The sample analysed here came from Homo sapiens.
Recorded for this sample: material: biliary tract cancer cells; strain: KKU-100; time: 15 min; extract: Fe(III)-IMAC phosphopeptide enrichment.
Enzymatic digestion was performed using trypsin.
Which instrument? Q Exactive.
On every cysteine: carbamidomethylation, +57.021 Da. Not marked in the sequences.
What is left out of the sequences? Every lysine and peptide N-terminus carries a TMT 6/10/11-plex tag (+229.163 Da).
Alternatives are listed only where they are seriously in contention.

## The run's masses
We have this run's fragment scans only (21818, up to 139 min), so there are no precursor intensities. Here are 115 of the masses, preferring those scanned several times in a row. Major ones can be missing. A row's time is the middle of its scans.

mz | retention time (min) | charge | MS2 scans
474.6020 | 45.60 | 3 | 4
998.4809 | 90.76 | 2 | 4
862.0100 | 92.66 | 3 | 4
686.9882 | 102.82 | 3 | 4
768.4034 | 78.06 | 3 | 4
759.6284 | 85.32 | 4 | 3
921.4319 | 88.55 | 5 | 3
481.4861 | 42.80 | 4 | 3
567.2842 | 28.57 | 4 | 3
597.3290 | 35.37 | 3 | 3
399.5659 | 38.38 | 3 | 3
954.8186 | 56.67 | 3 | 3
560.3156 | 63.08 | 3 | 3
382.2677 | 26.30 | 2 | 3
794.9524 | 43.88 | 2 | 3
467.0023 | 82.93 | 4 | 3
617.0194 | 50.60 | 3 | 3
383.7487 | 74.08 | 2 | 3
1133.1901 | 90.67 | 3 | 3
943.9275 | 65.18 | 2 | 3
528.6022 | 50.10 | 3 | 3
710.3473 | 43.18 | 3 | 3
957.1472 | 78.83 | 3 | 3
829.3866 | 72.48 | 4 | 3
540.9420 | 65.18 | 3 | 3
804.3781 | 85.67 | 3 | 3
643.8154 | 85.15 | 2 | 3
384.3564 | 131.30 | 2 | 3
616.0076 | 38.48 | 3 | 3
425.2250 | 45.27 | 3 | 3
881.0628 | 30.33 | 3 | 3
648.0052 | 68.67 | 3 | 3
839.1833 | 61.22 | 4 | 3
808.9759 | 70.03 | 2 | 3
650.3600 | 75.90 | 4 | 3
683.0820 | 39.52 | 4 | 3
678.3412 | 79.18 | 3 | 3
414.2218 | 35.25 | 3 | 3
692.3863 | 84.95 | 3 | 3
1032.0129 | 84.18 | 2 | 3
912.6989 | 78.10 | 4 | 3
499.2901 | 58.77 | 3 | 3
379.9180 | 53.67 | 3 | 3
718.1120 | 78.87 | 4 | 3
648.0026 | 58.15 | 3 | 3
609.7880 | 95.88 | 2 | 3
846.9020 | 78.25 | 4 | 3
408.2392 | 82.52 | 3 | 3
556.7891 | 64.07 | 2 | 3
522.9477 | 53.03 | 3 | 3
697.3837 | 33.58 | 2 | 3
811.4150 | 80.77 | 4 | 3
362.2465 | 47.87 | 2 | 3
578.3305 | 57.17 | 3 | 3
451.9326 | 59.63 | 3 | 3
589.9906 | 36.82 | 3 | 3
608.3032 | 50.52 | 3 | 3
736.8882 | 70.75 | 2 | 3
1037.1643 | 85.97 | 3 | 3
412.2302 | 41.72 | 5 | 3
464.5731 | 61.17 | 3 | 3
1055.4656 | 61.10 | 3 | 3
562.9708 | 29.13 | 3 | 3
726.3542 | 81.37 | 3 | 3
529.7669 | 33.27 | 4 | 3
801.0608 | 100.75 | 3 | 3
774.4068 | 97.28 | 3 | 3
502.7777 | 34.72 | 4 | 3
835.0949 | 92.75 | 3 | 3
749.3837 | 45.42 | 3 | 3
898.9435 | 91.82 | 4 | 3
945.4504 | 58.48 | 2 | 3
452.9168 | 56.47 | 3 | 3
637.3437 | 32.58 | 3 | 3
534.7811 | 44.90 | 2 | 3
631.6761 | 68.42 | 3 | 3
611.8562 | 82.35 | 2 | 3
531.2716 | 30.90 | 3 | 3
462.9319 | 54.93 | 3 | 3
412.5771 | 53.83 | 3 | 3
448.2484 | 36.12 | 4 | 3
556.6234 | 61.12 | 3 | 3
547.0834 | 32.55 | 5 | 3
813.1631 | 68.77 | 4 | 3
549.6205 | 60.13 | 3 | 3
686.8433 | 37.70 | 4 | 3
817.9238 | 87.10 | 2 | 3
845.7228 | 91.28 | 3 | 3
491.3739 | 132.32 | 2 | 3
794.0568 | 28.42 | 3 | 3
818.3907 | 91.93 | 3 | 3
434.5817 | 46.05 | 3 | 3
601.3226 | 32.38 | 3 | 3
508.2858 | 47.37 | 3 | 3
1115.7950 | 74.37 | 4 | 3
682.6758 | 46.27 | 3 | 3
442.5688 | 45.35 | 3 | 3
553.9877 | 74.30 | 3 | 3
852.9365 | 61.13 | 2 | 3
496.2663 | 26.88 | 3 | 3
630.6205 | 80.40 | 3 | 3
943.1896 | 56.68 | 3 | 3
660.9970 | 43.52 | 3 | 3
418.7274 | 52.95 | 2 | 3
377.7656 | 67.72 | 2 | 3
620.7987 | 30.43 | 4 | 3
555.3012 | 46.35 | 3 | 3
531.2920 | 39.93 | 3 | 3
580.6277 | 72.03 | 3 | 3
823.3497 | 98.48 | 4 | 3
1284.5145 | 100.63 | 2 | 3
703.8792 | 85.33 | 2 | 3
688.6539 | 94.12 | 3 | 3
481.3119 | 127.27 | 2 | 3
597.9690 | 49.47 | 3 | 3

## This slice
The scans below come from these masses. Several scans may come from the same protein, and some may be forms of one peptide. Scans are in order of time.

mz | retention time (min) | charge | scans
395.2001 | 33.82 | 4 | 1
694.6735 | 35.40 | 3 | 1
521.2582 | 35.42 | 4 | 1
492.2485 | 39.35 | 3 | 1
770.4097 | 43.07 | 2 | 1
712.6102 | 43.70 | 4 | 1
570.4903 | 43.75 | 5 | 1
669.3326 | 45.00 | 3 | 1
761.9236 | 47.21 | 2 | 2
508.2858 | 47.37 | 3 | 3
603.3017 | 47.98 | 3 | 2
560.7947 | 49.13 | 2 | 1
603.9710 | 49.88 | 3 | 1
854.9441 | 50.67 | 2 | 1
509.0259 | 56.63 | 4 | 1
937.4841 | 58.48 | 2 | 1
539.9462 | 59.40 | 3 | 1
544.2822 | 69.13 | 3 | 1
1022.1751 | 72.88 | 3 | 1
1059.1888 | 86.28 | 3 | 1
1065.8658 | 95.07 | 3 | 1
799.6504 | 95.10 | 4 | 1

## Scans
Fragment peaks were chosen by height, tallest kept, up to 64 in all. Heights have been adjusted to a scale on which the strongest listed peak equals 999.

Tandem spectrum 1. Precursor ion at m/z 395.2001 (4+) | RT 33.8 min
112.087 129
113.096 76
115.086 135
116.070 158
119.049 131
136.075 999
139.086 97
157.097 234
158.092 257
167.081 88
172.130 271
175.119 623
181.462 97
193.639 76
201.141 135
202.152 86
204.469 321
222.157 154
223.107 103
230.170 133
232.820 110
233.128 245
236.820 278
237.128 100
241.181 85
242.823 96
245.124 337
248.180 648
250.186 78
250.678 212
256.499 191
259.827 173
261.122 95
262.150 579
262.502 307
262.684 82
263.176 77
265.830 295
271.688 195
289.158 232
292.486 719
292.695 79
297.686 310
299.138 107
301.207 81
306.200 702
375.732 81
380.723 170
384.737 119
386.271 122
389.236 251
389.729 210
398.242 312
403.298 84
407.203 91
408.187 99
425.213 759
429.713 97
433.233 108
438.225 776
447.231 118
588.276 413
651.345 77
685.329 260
Peaks accounted for: 175.119 -> y1 | 262.150 -> y2 | 425.213 -> y3 | 588.276 -> y4 | 685.329 -> y5 | 386.271 -> b1 | 193.639 -> b1 2+ | 271.688 -> b2 2+ | 181.462 -> b2 3+ | 237.128 -> b3 3+ | 447.231 -> b5 2+ | 158.092 -> y1-NH3 | 245.124 -> y2-NH3 | 407.203 -> y3-H2O | 408.187 -> y3-NH3 | 262.684 -> b2-H2O 2+ | 263.176 -> b2-NH3 2+ | 306.200 -> b3-H3PO4 2+ | 398.242 -> b5-H3PO4 2+ | 438.225 -> b5-H2O 2+ | 233.128 -> internal PY-CO | 261.122 -> internal PY | 112.087 -> Imm-R-NH3 | 136.075 -> Imm-Y | 230.170 -> whole tag
Peptide: RRS[+79.9663]PSPYYSR, probability 0.95
From: Transformer-2 protein homolog beta (TRA2B, P62995) (or a close relative)

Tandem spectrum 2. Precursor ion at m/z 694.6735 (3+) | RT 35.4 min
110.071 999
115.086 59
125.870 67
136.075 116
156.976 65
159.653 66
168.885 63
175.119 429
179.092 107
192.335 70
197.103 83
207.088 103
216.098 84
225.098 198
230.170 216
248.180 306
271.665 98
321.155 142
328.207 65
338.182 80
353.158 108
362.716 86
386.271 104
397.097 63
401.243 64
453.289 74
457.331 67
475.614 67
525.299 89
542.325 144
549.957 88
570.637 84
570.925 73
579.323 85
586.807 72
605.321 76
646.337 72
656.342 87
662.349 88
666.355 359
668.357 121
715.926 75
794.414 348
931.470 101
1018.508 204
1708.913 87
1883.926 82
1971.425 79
Peaks accounted for: 175.119 -> y1 | 338.182 -> y2 | 579.323 -> y4 | 666.355 -> y5 | 794.414 -> y6 | 931.470 -> y7 | 1018.508 -> y8 | 386.271 -> b1 | 321.155 -> y2-NH3 | 542.325 -> b3-H3PO4 | 271.665 -> b3-H3PO4 2+ | 328.207 -> b4-H3PO4 2+ | 197.103 -> internal SH-CO | 207.088 -> internal SH-H2O | 216.098 -> internal QS | 225.098 -> internal SH | 353.158 -> internal SHQ | 110.071 -> Imm-H | 136.075 -> Imm-Y | 230.170 -> whole tag
Peptide: RSS[+79.9663]LSSHSHQSQIYR, probability 0.60; else RS[+79.9663]SLSSHSHQSQIYR, probability 0.40
Positional isomers that this scan does not fully resolve.
From: Protein transport protein Sec16A (SEC16A, O15027)

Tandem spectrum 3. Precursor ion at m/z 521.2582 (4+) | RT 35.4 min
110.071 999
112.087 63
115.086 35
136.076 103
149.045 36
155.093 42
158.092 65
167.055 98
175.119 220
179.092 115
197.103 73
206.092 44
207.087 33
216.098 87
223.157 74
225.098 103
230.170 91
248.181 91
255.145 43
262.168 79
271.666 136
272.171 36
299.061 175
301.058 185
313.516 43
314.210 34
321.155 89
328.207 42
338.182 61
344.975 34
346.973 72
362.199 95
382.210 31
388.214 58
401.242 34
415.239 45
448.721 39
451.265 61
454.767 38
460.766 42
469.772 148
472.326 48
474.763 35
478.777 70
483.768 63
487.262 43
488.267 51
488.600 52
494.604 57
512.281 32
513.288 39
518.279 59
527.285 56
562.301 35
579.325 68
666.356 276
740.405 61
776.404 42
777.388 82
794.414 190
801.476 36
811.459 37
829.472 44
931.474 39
Peaks accounted for: 175.119 -> y1 | 338.182 -> y2 | 451.265 -> y3 | 579.325 -> y4 | 666.356 -> y5 | 794.414 -> y6 | 931.474 -> y7 | 158.092 -> y1-NH3 | 321.155 -> y2-NH3 | 562.301 -> y4-NH3 | 776.404 -> y6-H2O | 777.388 -> y6-NH3 | 271.666 -> b3-H3PO4 2+ | 328.207 -> b4-H3PO4 2+ | 829.472 -> b6-H3PO4 | 415.239 -> b6-H3PO4 2+ | 483.768 -> b7-H3PO4 2+ | 527.285 -> b8-H3PO4 2+ | 197.103 -> internal SH-CO | 207.087 -> internal SH-H2O | 216.098 -> internal QS | 225.098 -> internal SH | 110.071 -> Imm-H | 112.087 -> Imm-R-NH3 | 136.076 -> Imm-Y | 230.170 -> whole tag
Peptide: RSS[+79.9663]LSSHSHQSQIYR, probability 0.60; else RS[+79.9663]SLSSHSHQSQIYR, probability 0.35
Positional isomers that this scan does not fully resolve.
From: Protein transport protein Sec16A (SEC16A, O15027)

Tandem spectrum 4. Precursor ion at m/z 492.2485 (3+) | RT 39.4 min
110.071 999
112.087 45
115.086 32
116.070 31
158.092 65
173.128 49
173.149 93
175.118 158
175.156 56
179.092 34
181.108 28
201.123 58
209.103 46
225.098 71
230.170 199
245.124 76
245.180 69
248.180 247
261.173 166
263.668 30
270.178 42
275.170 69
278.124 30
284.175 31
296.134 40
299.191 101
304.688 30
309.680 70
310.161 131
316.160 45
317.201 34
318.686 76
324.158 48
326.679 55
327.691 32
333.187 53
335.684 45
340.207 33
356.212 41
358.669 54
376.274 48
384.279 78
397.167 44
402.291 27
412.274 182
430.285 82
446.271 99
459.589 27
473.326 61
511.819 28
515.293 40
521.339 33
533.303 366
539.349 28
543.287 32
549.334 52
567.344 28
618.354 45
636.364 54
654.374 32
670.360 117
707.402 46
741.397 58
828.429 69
Peaks accounted for: 175.118 -> y1 | 333.187 -> y3 | 446.271 -> y4 | 533.303 -> y5 | 670.360 -> y6 | 335.684 -> y6 2+ | 741.397 -> y7 | 828.429 -> y8 | 397.167 -> b1 | 324.158 -> b3 2+ | 158.092 -> y1-NH3 | 245.124 -> y2-NH3 | 316.160 -> y3-NH3 | 515.293 -> y5-H2O | 326.679 -> y6-H2O 2+ | 412.274 -> b2-H3PO4 | 549.334 -> b3-H3PO4 | 275.170 -> b3-H3PO4 2+ | 636.364 -> b4-H3PO4 | 318.686 -> b4-H3PO4 2+ | 358.669 -> b4-H2O 2+ | 707.402 -> b5-H3PO4 | 459.589 -> parent-H3PO4 3+ | 173.128 -> internal SL-CO | 181.108 -> internal AH-CO | 201.123 -> internal SL | 209.103 -> internal AH | 225.098 -> internal HS | 278.124 -> internal HSA-H2O | 296.134 -> internal HSA | 110.071 -> Imm-H | 112.087 -> Imm-R-NH3 | 230.170 -> whole tag
Peptide: S[+79.9663]LHSAHSLASR, probability 0.98
From: Protein transport protein Sec16A (SEC16A, O15027)

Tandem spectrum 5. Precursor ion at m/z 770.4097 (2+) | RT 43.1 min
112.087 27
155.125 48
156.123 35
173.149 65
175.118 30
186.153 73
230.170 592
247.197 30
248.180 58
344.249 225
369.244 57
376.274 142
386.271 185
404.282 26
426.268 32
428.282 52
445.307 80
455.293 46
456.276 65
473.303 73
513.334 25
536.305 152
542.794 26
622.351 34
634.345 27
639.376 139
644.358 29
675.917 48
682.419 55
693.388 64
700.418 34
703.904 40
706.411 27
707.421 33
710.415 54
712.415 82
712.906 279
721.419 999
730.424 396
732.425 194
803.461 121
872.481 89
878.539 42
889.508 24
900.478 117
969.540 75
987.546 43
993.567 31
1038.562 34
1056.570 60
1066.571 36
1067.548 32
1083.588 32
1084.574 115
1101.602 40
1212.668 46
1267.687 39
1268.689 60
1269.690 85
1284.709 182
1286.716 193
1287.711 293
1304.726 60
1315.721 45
Peaks accounted for: 376.274 -> y1 | 536.305 -> y2 | 732.425 -> y4 | 803.461 -> y5 | 386.271 -> b1 | 473.303 -> b2 | 872.481 -> y6-H3PO4 | 969.540 -> y7-H3PO4 | 1056.570 -> y8-H3PO4 | 455.293 -> b2-H2O | 456.276 -> b2-NH3 | 639.376 -> b4-H3PO4 | 710.415 -> b5-H3PO4 | 1066.571 -> b8-H3PO4 | 445.307 -> a2 | 721.419 -> parent-H3PO4 2+ | 112.087 -> Imm-R-NH3 | 230.170 -> whole tag
Peptide: RSPS[+79.9663]APVCK, probability 0.98
From: Protein FAM117B (FAM117B, Q6P1L5)

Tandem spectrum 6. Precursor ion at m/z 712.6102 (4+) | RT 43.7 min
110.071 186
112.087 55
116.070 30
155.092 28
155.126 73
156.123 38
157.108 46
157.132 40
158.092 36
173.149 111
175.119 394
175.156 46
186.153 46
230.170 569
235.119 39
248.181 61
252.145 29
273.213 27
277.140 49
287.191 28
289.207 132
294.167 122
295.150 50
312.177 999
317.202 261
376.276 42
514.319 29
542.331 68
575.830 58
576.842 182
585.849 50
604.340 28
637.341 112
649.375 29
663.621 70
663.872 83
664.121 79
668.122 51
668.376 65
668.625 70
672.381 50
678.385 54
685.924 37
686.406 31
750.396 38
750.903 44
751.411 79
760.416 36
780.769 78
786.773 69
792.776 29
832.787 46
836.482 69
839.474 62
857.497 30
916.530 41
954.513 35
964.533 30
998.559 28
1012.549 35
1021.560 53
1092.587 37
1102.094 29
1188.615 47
Peaks accounted for: 175.119 -> y1 | 312.177 -> y2 | 637.341 -> y5 | 317.202 -> b1 | 542.331 -> b6 2+ | 157.108 -> y1-H2O | 158.092 -> y1-NH3 | 294.167 -> y2-H2O | 295.150 -> y2-NH3 | 575.830 -> y8-H3PO4 2+ | 750.396 -> y11-H3PO4 2+ | 576.842 -> b7-H3PO4 2+ | 751.411 -> b10-H3PO4 2+ | 289.207 -> a1 | 235.119 -> internal PH | 110.071 -> Imm-H | 112.087 -> Imm-R-NH3 | 230.170 -> whole tag | 750.903 -> y11-H3PO4 2+ isotope
Peptide: SPPSQKS[+79.9663]PHDSKS[+79.9663]PLDHR, probability 0.70; else SPPSQKS[+79.9663]PHDS[+79.9663]KSPLDHR, probability 0.15
Positional isomers that this scan does not fully resolve.
From: Chromodomain-helicase-DNA-binding protein 2 (CHD2, O14647)

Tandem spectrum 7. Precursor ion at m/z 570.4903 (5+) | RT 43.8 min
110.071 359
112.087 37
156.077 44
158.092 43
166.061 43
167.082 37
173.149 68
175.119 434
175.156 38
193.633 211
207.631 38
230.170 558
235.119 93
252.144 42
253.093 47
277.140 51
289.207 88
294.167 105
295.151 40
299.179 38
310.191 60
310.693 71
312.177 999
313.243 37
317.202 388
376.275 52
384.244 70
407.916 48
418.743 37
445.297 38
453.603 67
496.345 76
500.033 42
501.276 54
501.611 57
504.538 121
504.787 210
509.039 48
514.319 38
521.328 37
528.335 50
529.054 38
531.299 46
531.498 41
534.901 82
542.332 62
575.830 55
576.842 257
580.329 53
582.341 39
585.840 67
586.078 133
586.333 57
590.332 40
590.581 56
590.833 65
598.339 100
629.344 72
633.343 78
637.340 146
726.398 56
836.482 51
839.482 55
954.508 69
Peaks accounted for: 175.119 -> y1 | 312.177 -> y2 | 637.340 -> y5 | 317.202 -> b1 | 598.339 -> b4 | 726.398 -> b5 | 542.332 -> b6 2+ | 158.092 -> y1-NH3 | 294.167 -> y2-H2O | 295.151 -> y2-NH3 | 575.830 -> y8-H3PO4 2+ | 633.343 -> y9-H3PO4 2+ | 580.329 -> b4-H2O | 576.842 -> b7-H3PO4 2+ | 289.207 -> a1 | 235.119 -> internal PH | 253.093 -> internal HD | 445.297 -> internal SK | 110.071 -> Imm-H | 112.087 -> Imm-R-NH3 | 230.170 -> whole tag
Peptide: SPPSQKS[+79.9663]PHDSKS[+79.9663]PLDHR as its M+1 isotope, probability 0.75; else SPPSQKS[+79.9663]PHDS[+79.9663]KSPLDHR as its M+1 isotope, probability 0.20
Positional isomers that this scan does not fully resolve.
From: Chromodomain-helicase-DNA-binding protein 2 (CHD2, O14647)

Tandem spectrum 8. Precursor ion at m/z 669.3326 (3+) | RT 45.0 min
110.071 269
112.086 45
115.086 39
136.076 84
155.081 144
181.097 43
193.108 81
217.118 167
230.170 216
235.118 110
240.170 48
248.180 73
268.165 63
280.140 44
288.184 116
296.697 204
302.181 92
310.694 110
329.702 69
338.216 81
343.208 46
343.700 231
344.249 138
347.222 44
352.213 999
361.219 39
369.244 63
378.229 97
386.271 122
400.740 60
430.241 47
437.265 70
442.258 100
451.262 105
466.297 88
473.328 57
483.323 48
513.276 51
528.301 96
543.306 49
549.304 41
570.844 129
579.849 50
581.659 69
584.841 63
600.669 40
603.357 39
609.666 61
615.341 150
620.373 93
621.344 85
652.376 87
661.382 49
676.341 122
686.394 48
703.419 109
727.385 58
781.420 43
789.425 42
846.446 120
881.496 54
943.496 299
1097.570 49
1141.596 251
Peaks accounted for: 217.118 -> y2 | 430.241 -> y4 | 386.271 -> b1 | 483.323 -> b2 | 310.694 -> b3 2+ | 513.276 -> y5-CH4SO | 676.341 -> y6-CH4SO | 789.425 -> y7-CH4SO | 943.496 -> y9-CH4SO | 1141.596 -> y11-CH4SO | 466.297 -> b2-NH3 | 603.357 -> b3-NH3 | 302.181 -> b3-NH3 2+ | 703.419 -> b4-H3PO4 | 352.213 -> b4-H3PO4 2+ | 400.740 -> b5-H3PO4 2+ | 451.262 -> b6-H3PO4 2+ | 528.301 -> b8-H3PO4 2+ | 584.841 -> b9-H3PO4 2+ | 846.446 -> b13-H3PO4 2+ | 155.081 -> internal PG | 235.118 -> internal PH | 268.165 -> internal PGI | 110.071 -> Imm-H | 112.086 -> Imm-R-NH3 | 136.076 -> Imm-Y | 230.170 -> whole tag
Peptide: RPHT[+79.9663]PTPGIYM[+15.9949]GRPT, probability 0.55
From: Transformer-2 protein homolog beta (TRA2B, P62995), if the peptide is right

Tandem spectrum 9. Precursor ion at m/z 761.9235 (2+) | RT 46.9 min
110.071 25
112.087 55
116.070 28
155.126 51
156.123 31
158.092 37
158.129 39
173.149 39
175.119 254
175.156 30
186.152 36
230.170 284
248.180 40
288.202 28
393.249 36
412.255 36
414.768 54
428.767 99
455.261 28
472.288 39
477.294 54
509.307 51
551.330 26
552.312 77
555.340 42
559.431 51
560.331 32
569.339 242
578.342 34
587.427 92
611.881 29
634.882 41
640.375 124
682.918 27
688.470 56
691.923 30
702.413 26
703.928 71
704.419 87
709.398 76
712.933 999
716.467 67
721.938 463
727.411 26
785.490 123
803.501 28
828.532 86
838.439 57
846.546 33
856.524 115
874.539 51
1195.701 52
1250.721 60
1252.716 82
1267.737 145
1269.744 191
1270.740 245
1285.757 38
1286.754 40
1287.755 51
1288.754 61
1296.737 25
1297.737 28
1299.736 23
Peaks accounted for: 175.119 -> y1 | 288.202 -> y2 | 472.288 -> y4 | 569.339 -> y5 | 640.375 -> y6 | 587.427 -> b1 | 716.467 -> b2 | 158.092 -> y1-NH3 | 455.261 -> y4-NH3 | 551.330 -> y5-H2O | 552.312 -> y5-NH3 | 709.398 -> y7-H3PO4 | 838.439 -> y8-H3PO4 | 785.490 -> b3-H3PO4 | 856.524 -> b4-H3PO4 | 428.767 -> b4-H3PO4 2+ | 477.294 -> b5-H3PO4 2+ | 559.431 -> a1 | 688.470 -> a2 | 712.933 -> parent-H3PO4 2+ | 112.087 -> Imm-R-NH3 | 230.170 -> whole tag
Peptide: KES[+79.9663]APPSLR, probability 0.99
From: Histone deacetylase 7 (HDAC7, Q8WUI4)

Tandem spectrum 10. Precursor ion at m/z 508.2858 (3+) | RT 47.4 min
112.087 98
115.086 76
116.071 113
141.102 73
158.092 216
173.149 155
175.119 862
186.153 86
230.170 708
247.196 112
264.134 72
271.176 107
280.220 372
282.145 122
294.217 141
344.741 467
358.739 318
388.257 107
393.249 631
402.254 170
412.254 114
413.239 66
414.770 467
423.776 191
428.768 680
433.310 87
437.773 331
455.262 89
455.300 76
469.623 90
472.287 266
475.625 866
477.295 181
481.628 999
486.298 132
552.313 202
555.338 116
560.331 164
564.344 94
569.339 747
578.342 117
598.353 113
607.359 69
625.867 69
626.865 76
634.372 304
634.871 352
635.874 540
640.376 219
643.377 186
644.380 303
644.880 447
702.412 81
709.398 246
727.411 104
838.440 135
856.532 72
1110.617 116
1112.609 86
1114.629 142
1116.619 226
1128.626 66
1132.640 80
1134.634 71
Same neutral mass as scan 9, at another charge and at about the same time. The peaks in common include scan 9's y1, y4, y5 and y6.
Peaks accounted for: 175.119 -> y1 | 472.287 -> y4 | 569.339 -> y5 | 640.376 -> y6 | 294.217 -> b1 2+ | 358.739 -> b2 2+ | 158.092 -> y1-NH3 | 271.176 -> y2-NH3 | 455.262 -> y4-NH3 | 552.313 -> y5-NH3 | 709.398 -> y7-H3PO4 | 838.440 -> y8-H3PO4 | 393.249 -> b3-H3PO4 2+ | 856.532 -> b4-H3PO4 | 428.768 -> b4-H3PO4 2+ | 477.295 -> b5-H3PO4 2+ | 475.625 -> parent-H3PO4 3+ | 264.134 -> internal PPS-H2O | 282.145 -> internal PPS | 112.087 -> Imm-R-NH3 | 230.170 -> whole tag
Peptide: KES[+79.9663]APPSLR, probability 0.99
From: Histone deacetylase 7 (HDAC7, Q8WUI4)

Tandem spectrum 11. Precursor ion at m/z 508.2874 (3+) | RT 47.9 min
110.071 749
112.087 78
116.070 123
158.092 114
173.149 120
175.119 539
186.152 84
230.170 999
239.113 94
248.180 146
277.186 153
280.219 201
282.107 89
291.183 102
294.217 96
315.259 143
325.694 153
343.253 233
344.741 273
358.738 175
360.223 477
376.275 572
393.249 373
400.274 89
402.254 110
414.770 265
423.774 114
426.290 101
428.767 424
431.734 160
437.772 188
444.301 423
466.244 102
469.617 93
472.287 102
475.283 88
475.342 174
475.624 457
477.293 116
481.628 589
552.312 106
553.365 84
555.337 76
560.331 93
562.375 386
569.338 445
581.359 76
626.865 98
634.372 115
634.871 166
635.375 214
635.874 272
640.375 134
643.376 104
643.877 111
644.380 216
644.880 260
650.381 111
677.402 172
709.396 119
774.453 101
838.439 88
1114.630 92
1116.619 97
The same precursor as scan 10. Shared peaks include scan 10's b1 2+, b2 2+, y1, y4, y5 and y6.
Peaks accounted for: 175.119 -> y1 | 472.287 -> y4 | 569.338 -> y5 | 640.375 -> y6 | 294.217 -> b1 2+ | 358.738 -> b2 2+ | 158.092 -> y1-NH3 | 552.312 -> y5-NH3 | 709.396 -> y7-H3PO4 | 838.439 -> y8-H3PO4 | 393.249 -> b3-H3PO4 2+ | 428.767 -> b4-H3PO4 2+ | 477.293 -> b5-H3PO4 2+ | 475.624 -> parent-H3PO4 3+ | 112.087 -> Imm-R-NH3 | 230.170 -> whole tag
Peptide: KES[+79.9663]APPSLR, probability 0.90
From: Histone deacetylase 7 (HDAC7, Q8WUI4)

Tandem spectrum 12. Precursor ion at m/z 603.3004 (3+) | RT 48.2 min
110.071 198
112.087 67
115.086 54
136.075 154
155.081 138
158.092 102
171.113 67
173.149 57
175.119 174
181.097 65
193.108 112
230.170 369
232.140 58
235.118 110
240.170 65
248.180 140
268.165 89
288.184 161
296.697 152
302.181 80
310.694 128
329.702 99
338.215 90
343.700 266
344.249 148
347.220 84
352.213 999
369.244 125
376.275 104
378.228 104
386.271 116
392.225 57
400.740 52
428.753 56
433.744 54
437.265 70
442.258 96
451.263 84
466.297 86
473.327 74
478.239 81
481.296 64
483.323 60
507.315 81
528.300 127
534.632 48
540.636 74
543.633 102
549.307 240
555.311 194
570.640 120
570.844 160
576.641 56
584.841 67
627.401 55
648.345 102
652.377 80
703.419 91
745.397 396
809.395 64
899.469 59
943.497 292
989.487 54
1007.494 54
Peaks accounted for: 175.119 -> y1 | 232.140 -> y2 | 809.395 -> y7 | 1007.494 -> y9 | 386.271 -> b1 | 483.323 -> b2 | 310.694 -> b3 2+ | 158.092 -> y1-NH3 | 478.239 -> y4-CH4SO | 648.345 -> y6-CH4SO | 745.397 -> y7-CH4SO | 943.497 -> y9-CH4SO | 989.487 -> y9-H2O | 466.297 -> b2-NH3 | 302.181 -> b3-NH3 2+ | 703.419 -> b4-H3PO4 | 352.213 -> b4-H3PO4 2+ | 400.740 -> b5-H3PO4 2+ | 451.263 -> b6-H3PO4 2+ | 528.300 -> b8-H3PO4 2+ | 584.841 -> b9-H3PO4 2+ | 570.640 -> parent-H3PO4 3+ | 268.165 -> internal PGI | 110.071 -> Imm-H | 112.087 -> Imm-R-NH3 | 136.075 -> Imm-Y | 230.170 -> whole tag
Peptide: RPHT[+79.9663]PTPGIYM[+15.9949]GR, probability 0.99
From: Transformer-2 protein homolog beta (TRA2B, P62995)

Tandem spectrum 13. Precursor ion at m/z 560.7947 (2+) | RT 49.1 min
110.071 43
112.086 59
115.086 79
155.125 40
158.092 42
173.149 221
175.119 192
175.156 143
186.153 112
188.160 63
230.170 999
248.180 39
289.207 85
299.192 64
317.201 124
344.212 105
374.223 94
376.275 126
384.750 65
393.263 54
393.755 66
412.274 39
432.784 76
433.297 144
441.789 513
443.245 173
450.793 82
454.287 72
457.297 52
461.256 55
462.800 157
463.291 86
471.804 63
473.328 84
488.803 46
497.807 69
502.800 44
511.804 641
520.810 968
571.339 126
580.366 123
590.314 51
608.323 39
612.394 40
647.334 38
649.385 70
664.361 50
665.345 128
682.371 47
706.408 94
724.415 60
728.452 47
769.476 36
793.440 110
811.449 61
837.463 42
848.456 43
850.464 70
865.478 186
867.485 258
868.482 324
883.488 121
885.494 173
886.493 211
Peaks accounted for: 175.119 -> y1 | 724.415 -> y7 | 158.092 -> y1-NH3 | 511.804 -> parent-H3PO4 2+ | 112.086 -> Imm-R-NH3 | 230.170 -> whole tag
Peptide: S[+79.9663]GPAPARR, probability 0.35
From: Dihydrolipoyllysine-residue acetyltransferase component of pyruvate dehydrogenase complex, mitochondrial (DLAT, P10515), if the peptide is right

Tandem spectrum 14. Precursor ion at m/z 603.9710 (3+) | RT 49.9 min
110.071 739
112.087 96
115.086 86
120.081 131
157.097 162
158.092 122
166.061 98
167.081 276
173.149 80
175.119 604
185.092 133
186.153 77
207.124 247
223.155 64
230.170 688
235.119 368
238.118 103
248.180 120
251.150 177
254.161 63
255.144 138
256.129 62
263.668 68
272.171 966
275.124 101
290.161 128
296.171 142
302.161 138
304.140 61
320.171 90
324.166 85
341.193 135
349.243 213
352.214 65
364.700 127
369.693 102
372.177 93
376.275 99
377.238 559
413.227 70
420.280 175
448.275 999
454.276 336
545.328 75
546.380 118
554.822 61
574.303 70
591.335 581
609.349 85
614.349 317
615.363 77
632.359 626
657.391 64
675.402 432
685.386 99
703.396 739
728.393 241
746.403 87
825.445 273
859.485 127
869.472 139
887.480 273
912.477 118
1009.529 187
Peaks accounted for: 175.119 -> y1 | 272.171 -> y2 | 377.238 -> b1 | 448.275 -> b2 | 545.328 -> b3 | 632.359 -> b4 | 703.396 -> b5 | 887.480 -> b7 | 158.092 -> y1-NH3 | 254.161 -> y2-H2O | 255.144 -> y2-NH3 | 341.193 -> y3-H3PO4 | 454.276 -> y4-H3PO4 | 591.335 -> y5-H3PO4 | 296.171 -> y5-H3PO4 2+ | 728.393 -> y6-H3PO4 | 364.700 -> y6-H3PO4 2+ | 825.445 -> y7-H3PO4 | 413.227 -> y7-H3PO4 2+ | 912.477 -> y8-H3PO4 | 1009.529 -> y9-H3PO4 | 614.349 -> b4-H2O | 685.386 -> b5-H2O | 869.472 -> b7-H2O | 349.243 -> a1 | 420.280 -> a2 | 675.402 -> a5 | 859.485 -> a7 | 157.097 -> internal PS-CO | 167.081 -> internal PS-H2O | 185.092 -> internal PS | 207.124 -> internal PH-CO | 223.155 -> internal HI-CO | 235.119 -> internal PH | 238.118 -> internal APS-H2O | 251.150 -> internal HI | 256.129 -> internal APS | 275.124 -> internal HH | 372.177 -> internal PHH | 110.071 -> Imm-H | 112.087 -> Imm-R-NH3 | 120.081 -> Imm-F | 230.170 -> whole tag
Peptide: FAPSAPSPHHIS[+79.9663]PR, probability 0.99
From: Zinc finger protein GLIS3 (GLIS3, Q8NEA6)

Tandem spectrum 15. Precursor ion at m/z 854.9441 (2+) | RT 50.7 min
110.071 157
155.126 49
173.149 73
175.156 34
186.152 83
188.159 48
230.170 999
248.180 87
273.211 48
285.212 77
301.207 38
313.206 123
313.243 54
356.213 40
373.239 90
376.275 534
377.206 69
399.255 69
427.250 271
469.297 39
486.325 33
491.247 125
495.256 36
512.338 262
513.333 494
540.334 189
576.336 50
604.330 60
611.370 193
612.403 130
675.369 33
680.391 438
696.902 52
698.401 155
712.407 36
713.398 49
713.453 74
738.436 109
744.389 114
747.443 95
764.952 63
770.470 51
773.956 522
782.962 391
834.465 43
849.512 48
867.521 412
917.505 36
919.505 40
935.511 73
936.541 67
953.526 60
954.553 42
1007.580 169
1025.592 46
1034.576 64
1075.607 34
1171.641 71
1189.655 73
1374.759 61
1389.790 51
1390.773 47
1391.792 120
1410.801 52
Peaks accounted for: 376.275 -> y1 | 513.333 -> y2 | 612.403 -> y3 | 713.453 -> y4 | 770.470 -> y5 | 867.521 -> y6 | 377.206 -> b1 | 491.247 -> b2 | 604.330 -> b3 | 675.369 -> b4 | 849.512 -> y6-H2O | 936.541 -> y7-H3PO4 | 1007.580 -> y8-H3PO4 | 427.250 -> b2-CH4SO | 540.334 -> b3-CH4SO | 611.370 -> b4-CH4SO | 744.389 -> b5-H3PO4 | 576.336 -> a3 | 110.071 -> Imm-H | 230.170 -> whole tag
Peptide: M[+15.9949]NIAS[+79.9663]PGTVHK, probability 0.99
From: SNF-related serine/threonine-protein kinase (SNRK, Q9NRH2)

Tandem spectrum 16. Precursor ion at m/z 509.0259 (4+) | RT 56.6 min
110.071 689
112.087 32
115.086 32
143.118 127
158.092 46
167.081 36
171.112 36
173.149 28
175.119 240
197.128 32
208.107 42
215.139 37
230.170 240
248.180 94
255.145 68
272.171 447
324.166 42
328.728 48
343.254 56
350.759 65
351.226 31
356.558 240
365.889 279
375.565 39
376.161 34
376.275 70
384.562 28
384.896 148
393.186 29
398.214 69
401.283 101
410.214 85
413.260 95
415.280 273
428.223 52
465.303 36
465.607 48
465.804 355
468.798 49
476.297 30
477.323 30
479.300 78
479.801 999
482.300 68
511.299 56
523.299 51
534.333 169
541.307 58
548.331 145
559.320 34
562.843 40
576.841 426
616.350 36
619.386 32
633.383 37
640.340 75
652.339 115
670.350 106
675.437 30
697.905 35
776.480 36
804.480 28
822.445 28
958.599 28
Peaks accounted for: 175.119 -> y1 | 272.171 -> y2 | 343.254 -> b1 | 350.759 -> b2 2+ | 415.280 -> b3 2+ | 958.599 -> b4 | 479.801 -> b4 2+ | 548.331 -> b5 2+ | 365.889 -> b5 3+ | 576.841 -> b6 2+ | 384.896 -> b6 3+ | 633.383 -> b7 2+ | 697.905 -> b8 2+ | 465.607 -> b8 3+ | 158.092 -> y1-NH3 | 255.145 -> y2-NH3 | 428.223 -> y4-H3PO4 | 541.307 -> y5-H3PO4 | 670.350 -> y6-H3PO4 | 143.118 -> internal GI-CO | 171.112 -> internal GI | 616.350 -> internal KEE | 110.071 -> Imm-H | 112.087 -> Imm-R-NH3 | 230.170 -> whole tag
Peptide: LKEEHGIELSS[+79.9663]PR, probability 0.90; else LKEEHGIELS[+79.9663]SPR, probability 0.05
Positional isomers that this scan does not fully resolve.
From: Chromodomain-helicase-DNA-binding protein 2 (CHD2, O14647)

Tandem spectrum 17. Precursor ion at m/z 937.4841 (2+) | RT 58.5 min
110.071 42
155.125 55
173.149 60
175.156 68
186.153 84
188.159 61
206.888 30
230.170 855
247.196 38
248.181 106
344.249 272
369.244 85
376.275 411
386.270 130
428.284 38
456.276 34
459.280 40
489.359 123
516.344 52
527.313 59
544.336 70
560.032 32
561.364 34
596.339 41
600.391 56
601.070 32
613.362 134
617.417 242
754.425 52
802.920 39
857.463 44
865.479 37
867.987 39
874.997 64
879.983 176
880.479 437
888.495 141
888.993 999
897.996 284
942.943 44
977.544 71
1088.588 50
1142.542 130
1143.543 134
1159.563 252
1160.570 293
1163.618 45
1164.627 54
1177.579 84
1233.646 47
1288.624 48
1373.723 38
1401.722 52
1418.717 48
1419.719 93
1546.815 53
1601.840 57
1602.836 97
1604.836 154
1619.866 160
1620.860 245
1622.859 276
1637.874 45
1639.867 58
Peaks accounted for: 376.275 -> y1 | 489.359 -> y2 | 617.417 -> y3 | 977.544 -> y7 | 1163.618 -> y8 | 386.270 -> b1 | 544.336 -> b3 | 600.391 -> y3-NH3 | 456.276 -> b2-NH3 | 527.313 -> b3-NH3 | 613.362 -> b4-H3PO4 | 1159.563 -> b9-H3PO4 | 516.344 -> a3 | 888.495 -> parent-H3PO4 2+ | 230.170 -> whole tag | 1160.570 -> b9-H3PO4 isotope | 1164.627 -> y8 isotope
Peptide: RSAS[+79.9663]WGSTDQLK, probability 0.99
From: Protein FAM117B (FAM117B, Q6P1L5)

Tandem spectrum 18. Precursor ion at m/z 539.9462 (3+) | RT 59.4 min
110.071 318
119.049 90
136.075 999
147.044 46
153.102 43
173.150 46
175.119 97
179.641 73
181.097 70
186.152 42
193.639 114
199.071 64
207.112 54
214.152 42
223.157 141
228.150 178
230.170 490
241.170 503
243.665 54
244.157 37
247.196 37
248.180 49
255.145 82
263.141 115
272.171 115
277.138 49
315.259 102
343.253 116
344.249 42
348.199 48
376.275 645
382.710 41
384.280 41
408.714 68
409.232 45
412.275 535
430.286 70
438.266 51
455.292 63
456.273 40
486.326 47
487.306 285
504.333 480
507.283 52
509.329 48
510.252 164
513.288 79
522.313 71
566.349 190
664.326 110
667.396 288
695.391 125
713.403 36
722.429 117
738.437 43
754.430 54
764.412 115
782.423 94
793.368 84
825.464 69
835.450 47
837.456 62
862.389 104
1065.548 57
Peaks accounted for: 376.275 -> y1 | 504.333 -> y2 | 667.396 -> y3 | 738.437 -> y4 | 825.464 -> y5 | 343.253 -> b1 | 510.252 -> b2 | 664.326 -> b4 | 793.368 -> b5 | 486.326 -> y2-H2O | 487.306 -> y2-NH3 | 244.157 -> y2-NH3 2+ | 412.275 -> b2-H3PO4 | 509.329 -> b3-H3PO4 | 566.349 -> b4-H3PO4 | 695.391 -> b5-H3PO4 | 782.423 -> b6-H3PO4 | 862.389 -> b6-H2O | 315.259 -> a1 | 507.283 -> parent-H3PO4 3+ | 136.075 -> Imm-Y | 230.170 -> whole tag
Peptide: LS[+79.9663]PGESAYQK, probability 0.90
From: Phostensin (PPP1R18, Q6NYC8)

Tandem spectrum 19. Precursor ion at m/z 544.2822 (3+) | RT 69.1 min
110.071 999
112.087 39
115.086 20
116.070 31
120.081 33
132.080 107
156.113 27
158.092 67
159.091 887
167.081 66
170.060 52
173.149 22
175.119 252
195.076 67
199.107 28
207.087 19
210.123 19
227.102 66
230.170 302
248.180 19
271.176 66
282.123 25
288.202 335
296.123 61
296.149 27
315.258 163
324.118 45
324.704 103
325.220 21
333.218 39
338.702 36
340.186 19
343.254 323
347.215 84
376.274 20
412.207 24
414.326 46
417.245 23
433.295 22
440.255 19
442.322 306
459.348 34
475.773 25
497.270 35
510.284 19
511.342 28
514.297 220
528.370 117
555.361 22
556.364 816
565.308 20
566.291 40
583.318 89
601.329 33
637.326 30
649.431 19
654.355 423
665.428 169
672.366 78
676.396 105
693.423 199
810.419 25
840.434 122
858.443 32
Peaks accounted for: 175.119 -> y1 | 288.202 -> y2 | 417.245 -> y3 | 514.297 -> y4 | 343.254 -> b1 | 442.322 -> b2 | 556.364 -> b3 | 693.423 -> b4 | 347.215 -> b4 2+ | 440.255 -> b5 2+ | 475.773 -> b6 2+ | 158.092 -> y1-NH3 | 271.176 -> y2-NH3 | 497.270 -> y4-NH3 | 583.318 -> y5-H3PO4 | 654.355 -> y6-H3PO4 | 840.434 -> y7-H3PO4 | 676.396 -> b4-NH3 | 338.702 -> b4-NH3 2+ | 510.284 -> b7-H3PO4 2+ | 315.258 -> a1 | 414.326 -> a2 | 528.370 -> a3 | 665.428 -> a4 | 199.107 -> internal PE-CO | 227.102 -> internal PE | 340.186 -> internal PEL | 110.071 -> Imm-H | 112.087 -> Imm-R-NH3 | 159.091 -> Imm-W | 230.170 -> whole tag
Peptide: IVNHWAS[+79.9663]PELR, probability 0.99
From: Protein transport protein Sec16A (SEC16A, O15027)

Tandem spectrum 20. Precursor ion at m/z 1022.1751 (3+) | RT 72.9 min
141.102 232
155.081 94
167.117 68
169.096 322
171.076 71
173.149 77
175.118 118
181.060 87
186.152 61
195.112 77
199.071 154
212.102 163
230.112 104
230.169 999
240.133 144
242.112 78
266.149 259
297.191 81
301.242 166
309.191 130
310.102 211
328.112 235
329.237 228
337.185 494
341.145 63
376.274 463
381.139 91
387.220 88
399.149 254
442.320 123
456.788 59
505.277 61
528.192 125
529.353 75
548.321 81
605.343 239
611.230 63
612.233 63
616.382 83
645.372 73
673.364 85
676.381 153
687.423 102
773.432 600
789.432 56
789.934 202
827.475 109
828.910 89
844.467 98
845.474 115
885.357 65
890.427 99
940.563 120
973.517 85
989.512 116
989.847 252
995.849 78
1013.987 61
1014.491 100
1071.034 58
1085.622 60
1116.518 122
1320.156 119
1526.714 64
Peaks accounted for: 175.118 -> y1 | 890.427 -> y9 | 1116.518 -> y11 | 828.910 -> y16 2+ | 1013.987 -> y20 2+ | 329.237 -> b1 | 442.320 -> b2 | 529.353 -> b3 | 616.382 -> b4 | 687.423 -> b5 | 1526.714 -> y15-NH3 | 827.475 -> b7-H3PO4 | 940.563 -> b8-H3PO4 | 301.242 -> a1 | 989.512 -> parent-H3PO4 3+ | 230.169 -> whole tag | 989.847 -> parent-H3PO4 3+ isotope | 1014.491 -> y20 2+ isotope
Peptide: VLSSAAS[+79.9663]LPGSELPSSRPEGSQGGELSR, probability 0.80; else VLSSAASLPGS[+79.9663]ELPSSRPEGSQGGELSR, probability 0.05
Positional isomers that this scan does not fully resolve.
From: Protein transport protein Sec16A (SEC16A, O15027)

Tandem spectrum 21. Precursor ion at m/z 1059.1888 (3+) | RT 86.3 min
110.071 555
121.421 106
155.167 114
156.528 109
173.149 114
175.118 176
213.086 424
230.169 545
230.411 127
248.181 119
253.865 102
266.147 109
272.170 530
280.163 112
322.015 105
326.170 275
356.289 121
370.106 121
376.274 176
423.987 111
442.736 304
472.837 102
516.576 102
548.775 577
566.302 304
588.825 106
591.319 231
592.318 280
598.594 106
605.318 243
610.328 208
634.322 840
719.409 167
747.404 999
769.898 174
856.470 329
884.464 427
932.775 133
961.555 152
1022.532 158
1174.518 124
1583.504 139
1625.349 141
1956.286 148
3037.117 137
Peaks accounted for: 175.118 -> y1 | 272.170 -> y2 | 634.322 -> b4 | 747.404 -> b5 | 884.464 -> b6 | 442.736 -> b6 2+ | 548.775 -> b8 2+ | 605.318 -> b9 2+ | 769.898 -> b12 2+ | 610.328 -> y6-H3PO4 | 719.409 -> a5 | 856.470 -> a6 | 213.086 -> internal PD | 326.170 -> internal PDL | 110.071 -> Imm-H | 230.169 -> whole tag
Peptide: SSTELHPDLLTDCLTVQSLQPATS[+79.9663]PR, probability 0.80; else SSTELHPDLLTDCLTVQSLQPAT[+79.9663]SPR, probability 0.10
Positional isomers that this scan does not fully resolve.
From: Zinc finger protein GLIS3 (GLIS3, Q8NEA6)

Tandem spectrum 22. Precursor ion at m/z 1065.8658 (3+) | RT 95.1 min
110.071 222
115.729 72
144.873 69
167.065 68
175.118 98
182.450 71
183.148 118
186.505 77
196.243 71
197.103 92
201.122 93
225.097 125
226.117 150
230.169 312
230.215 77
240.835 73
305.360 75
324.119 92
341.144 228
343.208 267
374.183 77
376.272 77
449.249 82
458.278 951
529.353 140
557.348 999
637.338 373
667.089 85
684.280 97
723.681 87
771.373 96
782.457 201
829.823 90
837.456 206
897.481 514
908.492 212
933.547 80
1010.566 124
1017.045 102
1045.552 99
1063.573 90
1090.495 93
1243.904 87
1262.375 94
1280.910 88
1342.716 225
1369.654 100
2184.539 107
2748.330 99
Peaks accounted for: 175.118 -> y1 | 343.208 -> y3 | 771.373 -> y14 2+ | 458.278 -> b2 | 557.348 -> b3 | 782.457 -> b5 | 897.481 -> b6 | 1010.566 -> b7 | 1369.654 -> b10 | 637.338 -> y6-H3PO4 | 837.456 -> y8-H3PO4 | 908.492 -> y9-H3PO4 | 1045.552 -> y10-H3PO4 | 1342.716 -> y13-H3PO4 | 529.353 -> a3 | 197.103 -> internal SH-CO | 201.122 -> internal LS | 225.097 -> internal SH | 226.117 -> internal PQ | 341.144 -> internal PQD | 110.071 -> Imm-H | 230.169 -> whole tag
Peptide: IDVPQDLEDDLTATPLSHATVPQS[+79.9663]PAR, probability 0.99
From: SNF-related serine/threonine-protein kinase (SNRK, Q9NRH2)

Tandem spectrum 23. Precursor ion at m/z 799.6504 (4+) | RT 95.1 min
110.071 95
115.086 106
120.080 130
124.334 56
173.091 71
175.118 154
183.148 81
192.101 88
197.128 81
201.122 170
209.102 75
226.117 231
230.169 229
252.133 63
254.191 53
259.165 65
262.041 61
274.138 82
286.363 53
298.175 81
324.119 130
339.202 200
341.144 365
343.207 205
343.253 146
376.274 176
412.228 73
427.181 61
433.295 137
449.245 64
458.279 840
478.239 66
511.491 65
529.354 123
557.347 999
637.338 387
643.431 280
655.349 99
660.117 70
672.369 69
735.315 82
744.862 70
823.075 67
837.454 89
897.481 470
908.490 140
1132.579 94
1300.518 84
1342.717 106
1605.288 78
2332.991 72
Same neutral mass as scan 22, at another charge and at about the same time. Shared peaks include scan 22's b2, b3, b6, y1 and y3.
Peaks accounted for: 175.118 -> y1 | 343.207 -> y3 | 735.315 -> y6 | 343.253 -> b1 | 458.279 -> b2 | 557.347 -> b3 | 897.481 -> b6 | 412.228 -> y4-H3PO4 | 637.338 -> y6-H3PO4 | 837.454 -> y8-H3PO4 | 908.490 -> y9-H3PO4 | 1132.579 -> y11-H3PO4 | 1342.717 -> y13-H3PO4 | 529.354 -> a3 | 173.091 -> internal TA | 197.128 -> internal VP | 201.122 -> internal LS | 209.102 -> internal HA | 226.117 -> internal PQ | 274.138 -> internal TAT | 298.175 -> internal PLS | 341.144 -> internal PQD | 110.071 -> Imm-H | 230.169 -> whole tag
Peptide: IDVPQDLEDDLTATPLSHATVPQS[+79.9663]PAR, probability 0.90
From: SNF-related serine/threonine-protein kinase (SNRK, Q9NRH2)

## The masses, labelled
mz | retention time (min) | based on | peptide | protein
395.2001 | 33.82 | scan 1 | RRS[+79.9663]PSPYYSR | TRA2B (or a close relative)
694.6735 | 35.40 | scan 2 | RSS[+79.9663]LSSHSHQSQIYR (site uncertain) | SEC16A
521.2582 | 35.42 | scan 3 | RSS[+79.9663]LSSHSHQSQIYR (site uncertain) | SEC16A
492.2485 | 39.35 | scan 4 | S[+79.9663]LHSAHSLASR | SEC16A
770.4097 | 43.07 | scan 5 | RSPS[+79.9663]APVCK | FAM117B
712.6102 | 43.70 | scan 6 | SPPSQKS[+79.9663]PHDSKS[+79.9663]PLDHR (site uncertain) | CHD2
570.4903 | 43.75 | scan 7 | SPPSQKS[+79.9663]PHDSKS[+79.9663]PLDHR as its M+1 isotope (site uncertain) | CHD2
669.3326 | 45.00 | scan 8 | RPHT[+79.9663]PTPGIYM[+15.9949]GRPT (uncertain) | TRA2B, if the peptide is right
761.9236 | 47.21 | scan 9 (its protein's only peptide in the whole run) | KES[+79.9663]APPSLR | HDAC7 (rests on one peptide)
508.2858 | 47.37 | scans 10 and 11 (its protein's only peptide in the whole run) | KES[+79.9663]APPSLR | HDAC7 (rests on one peptide)
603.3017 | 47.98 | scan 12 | RPHT[+79.9663]PTPGIYM[+15.9949]GR | TRA2B
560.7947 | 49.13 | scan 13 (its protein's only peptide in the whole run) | S[+79.9663]GPAPARR (only a guess) | DLAT, if the peptide is right (rests on one peptide)
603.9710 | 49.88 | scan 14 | FAPSAPSPHHIS[+79.9663]PR | GLIS3
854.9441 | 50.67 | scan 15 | M[+15.9949]NIAS[+79.9663]PGTVHK | SNRK
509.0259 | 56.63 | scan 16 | LKEEHGIELSS[+79.9663]PR (site uncertain) | CHD2
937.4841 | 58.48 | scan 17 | RSAS[+79.9663]WGSTDQLK | FAM117B
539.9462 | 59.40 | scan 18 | LS[+79.9663]PGESAYQK | PPP1R18
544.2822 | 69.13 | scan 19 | IVNHWAS[+79.9663]PELR | SEC16A
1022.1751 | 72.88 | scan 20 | VLSSAAS[+79.9663]LPGSELPSSRPEGSQGGELSR (site uncertain) | SEC16A
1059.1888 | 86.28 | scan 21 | SSTELHPDLLTDCLTVQSLQPATS[+79.9663]PR (site uncertain) | GLIS3
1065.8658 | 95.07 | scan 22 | IDVPQDLEDDLTATPLSHATVPQS[+79.9663]PAR | SNRK
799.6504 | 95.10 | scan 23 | IDVPQDLEDDLTATPLSHATVPQS[+79.9663]PAR | SNRK

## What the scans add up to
- Scans 1 and 12: 2 peptides of Transformer-2 protein homolog beta (TRA2B, P62995). These scans cover residues 198-210 and 262-271 of its 288 residues. 1 of the peptides could also come from a close relative. Scan 8 may belong here too.
- Scans 2, 3, 4, 19 and 20: 4 peptides of Protein transport protein Sec16A (SEC16A, O15027). These scans cover residues 308-318, 1356-1381 and 2265-2292 of its 2357 residues.
- Scans 5 and 17: 2 peptides of Protein FAM117B (FAM117B, Q6P1L5). These scans cover residues 191-199 and 270-281 of its 589 residues.
- Scans 6, 7 and 16: 2 peptides of Chromodomain-helicase-DNA-binding protein 2 (CHD2, O14647). These scans cover residues 1355-1367 and 1789-1806 of its 1828 residues.
- Scans 14 and 21: 2 peptides of Zinc finger protein GLIS3 (GLIS3, Q8NEA6). These scans cover residues 509-534 and 612-625 of its 775 residues.
- Scans 15, 22 and 23: 2 peptides of SNF-related serine/threonine-protein kinase (SNRK, Q9NRH2). These scans cover residues 367-393 and 514-524 of its 765 residues.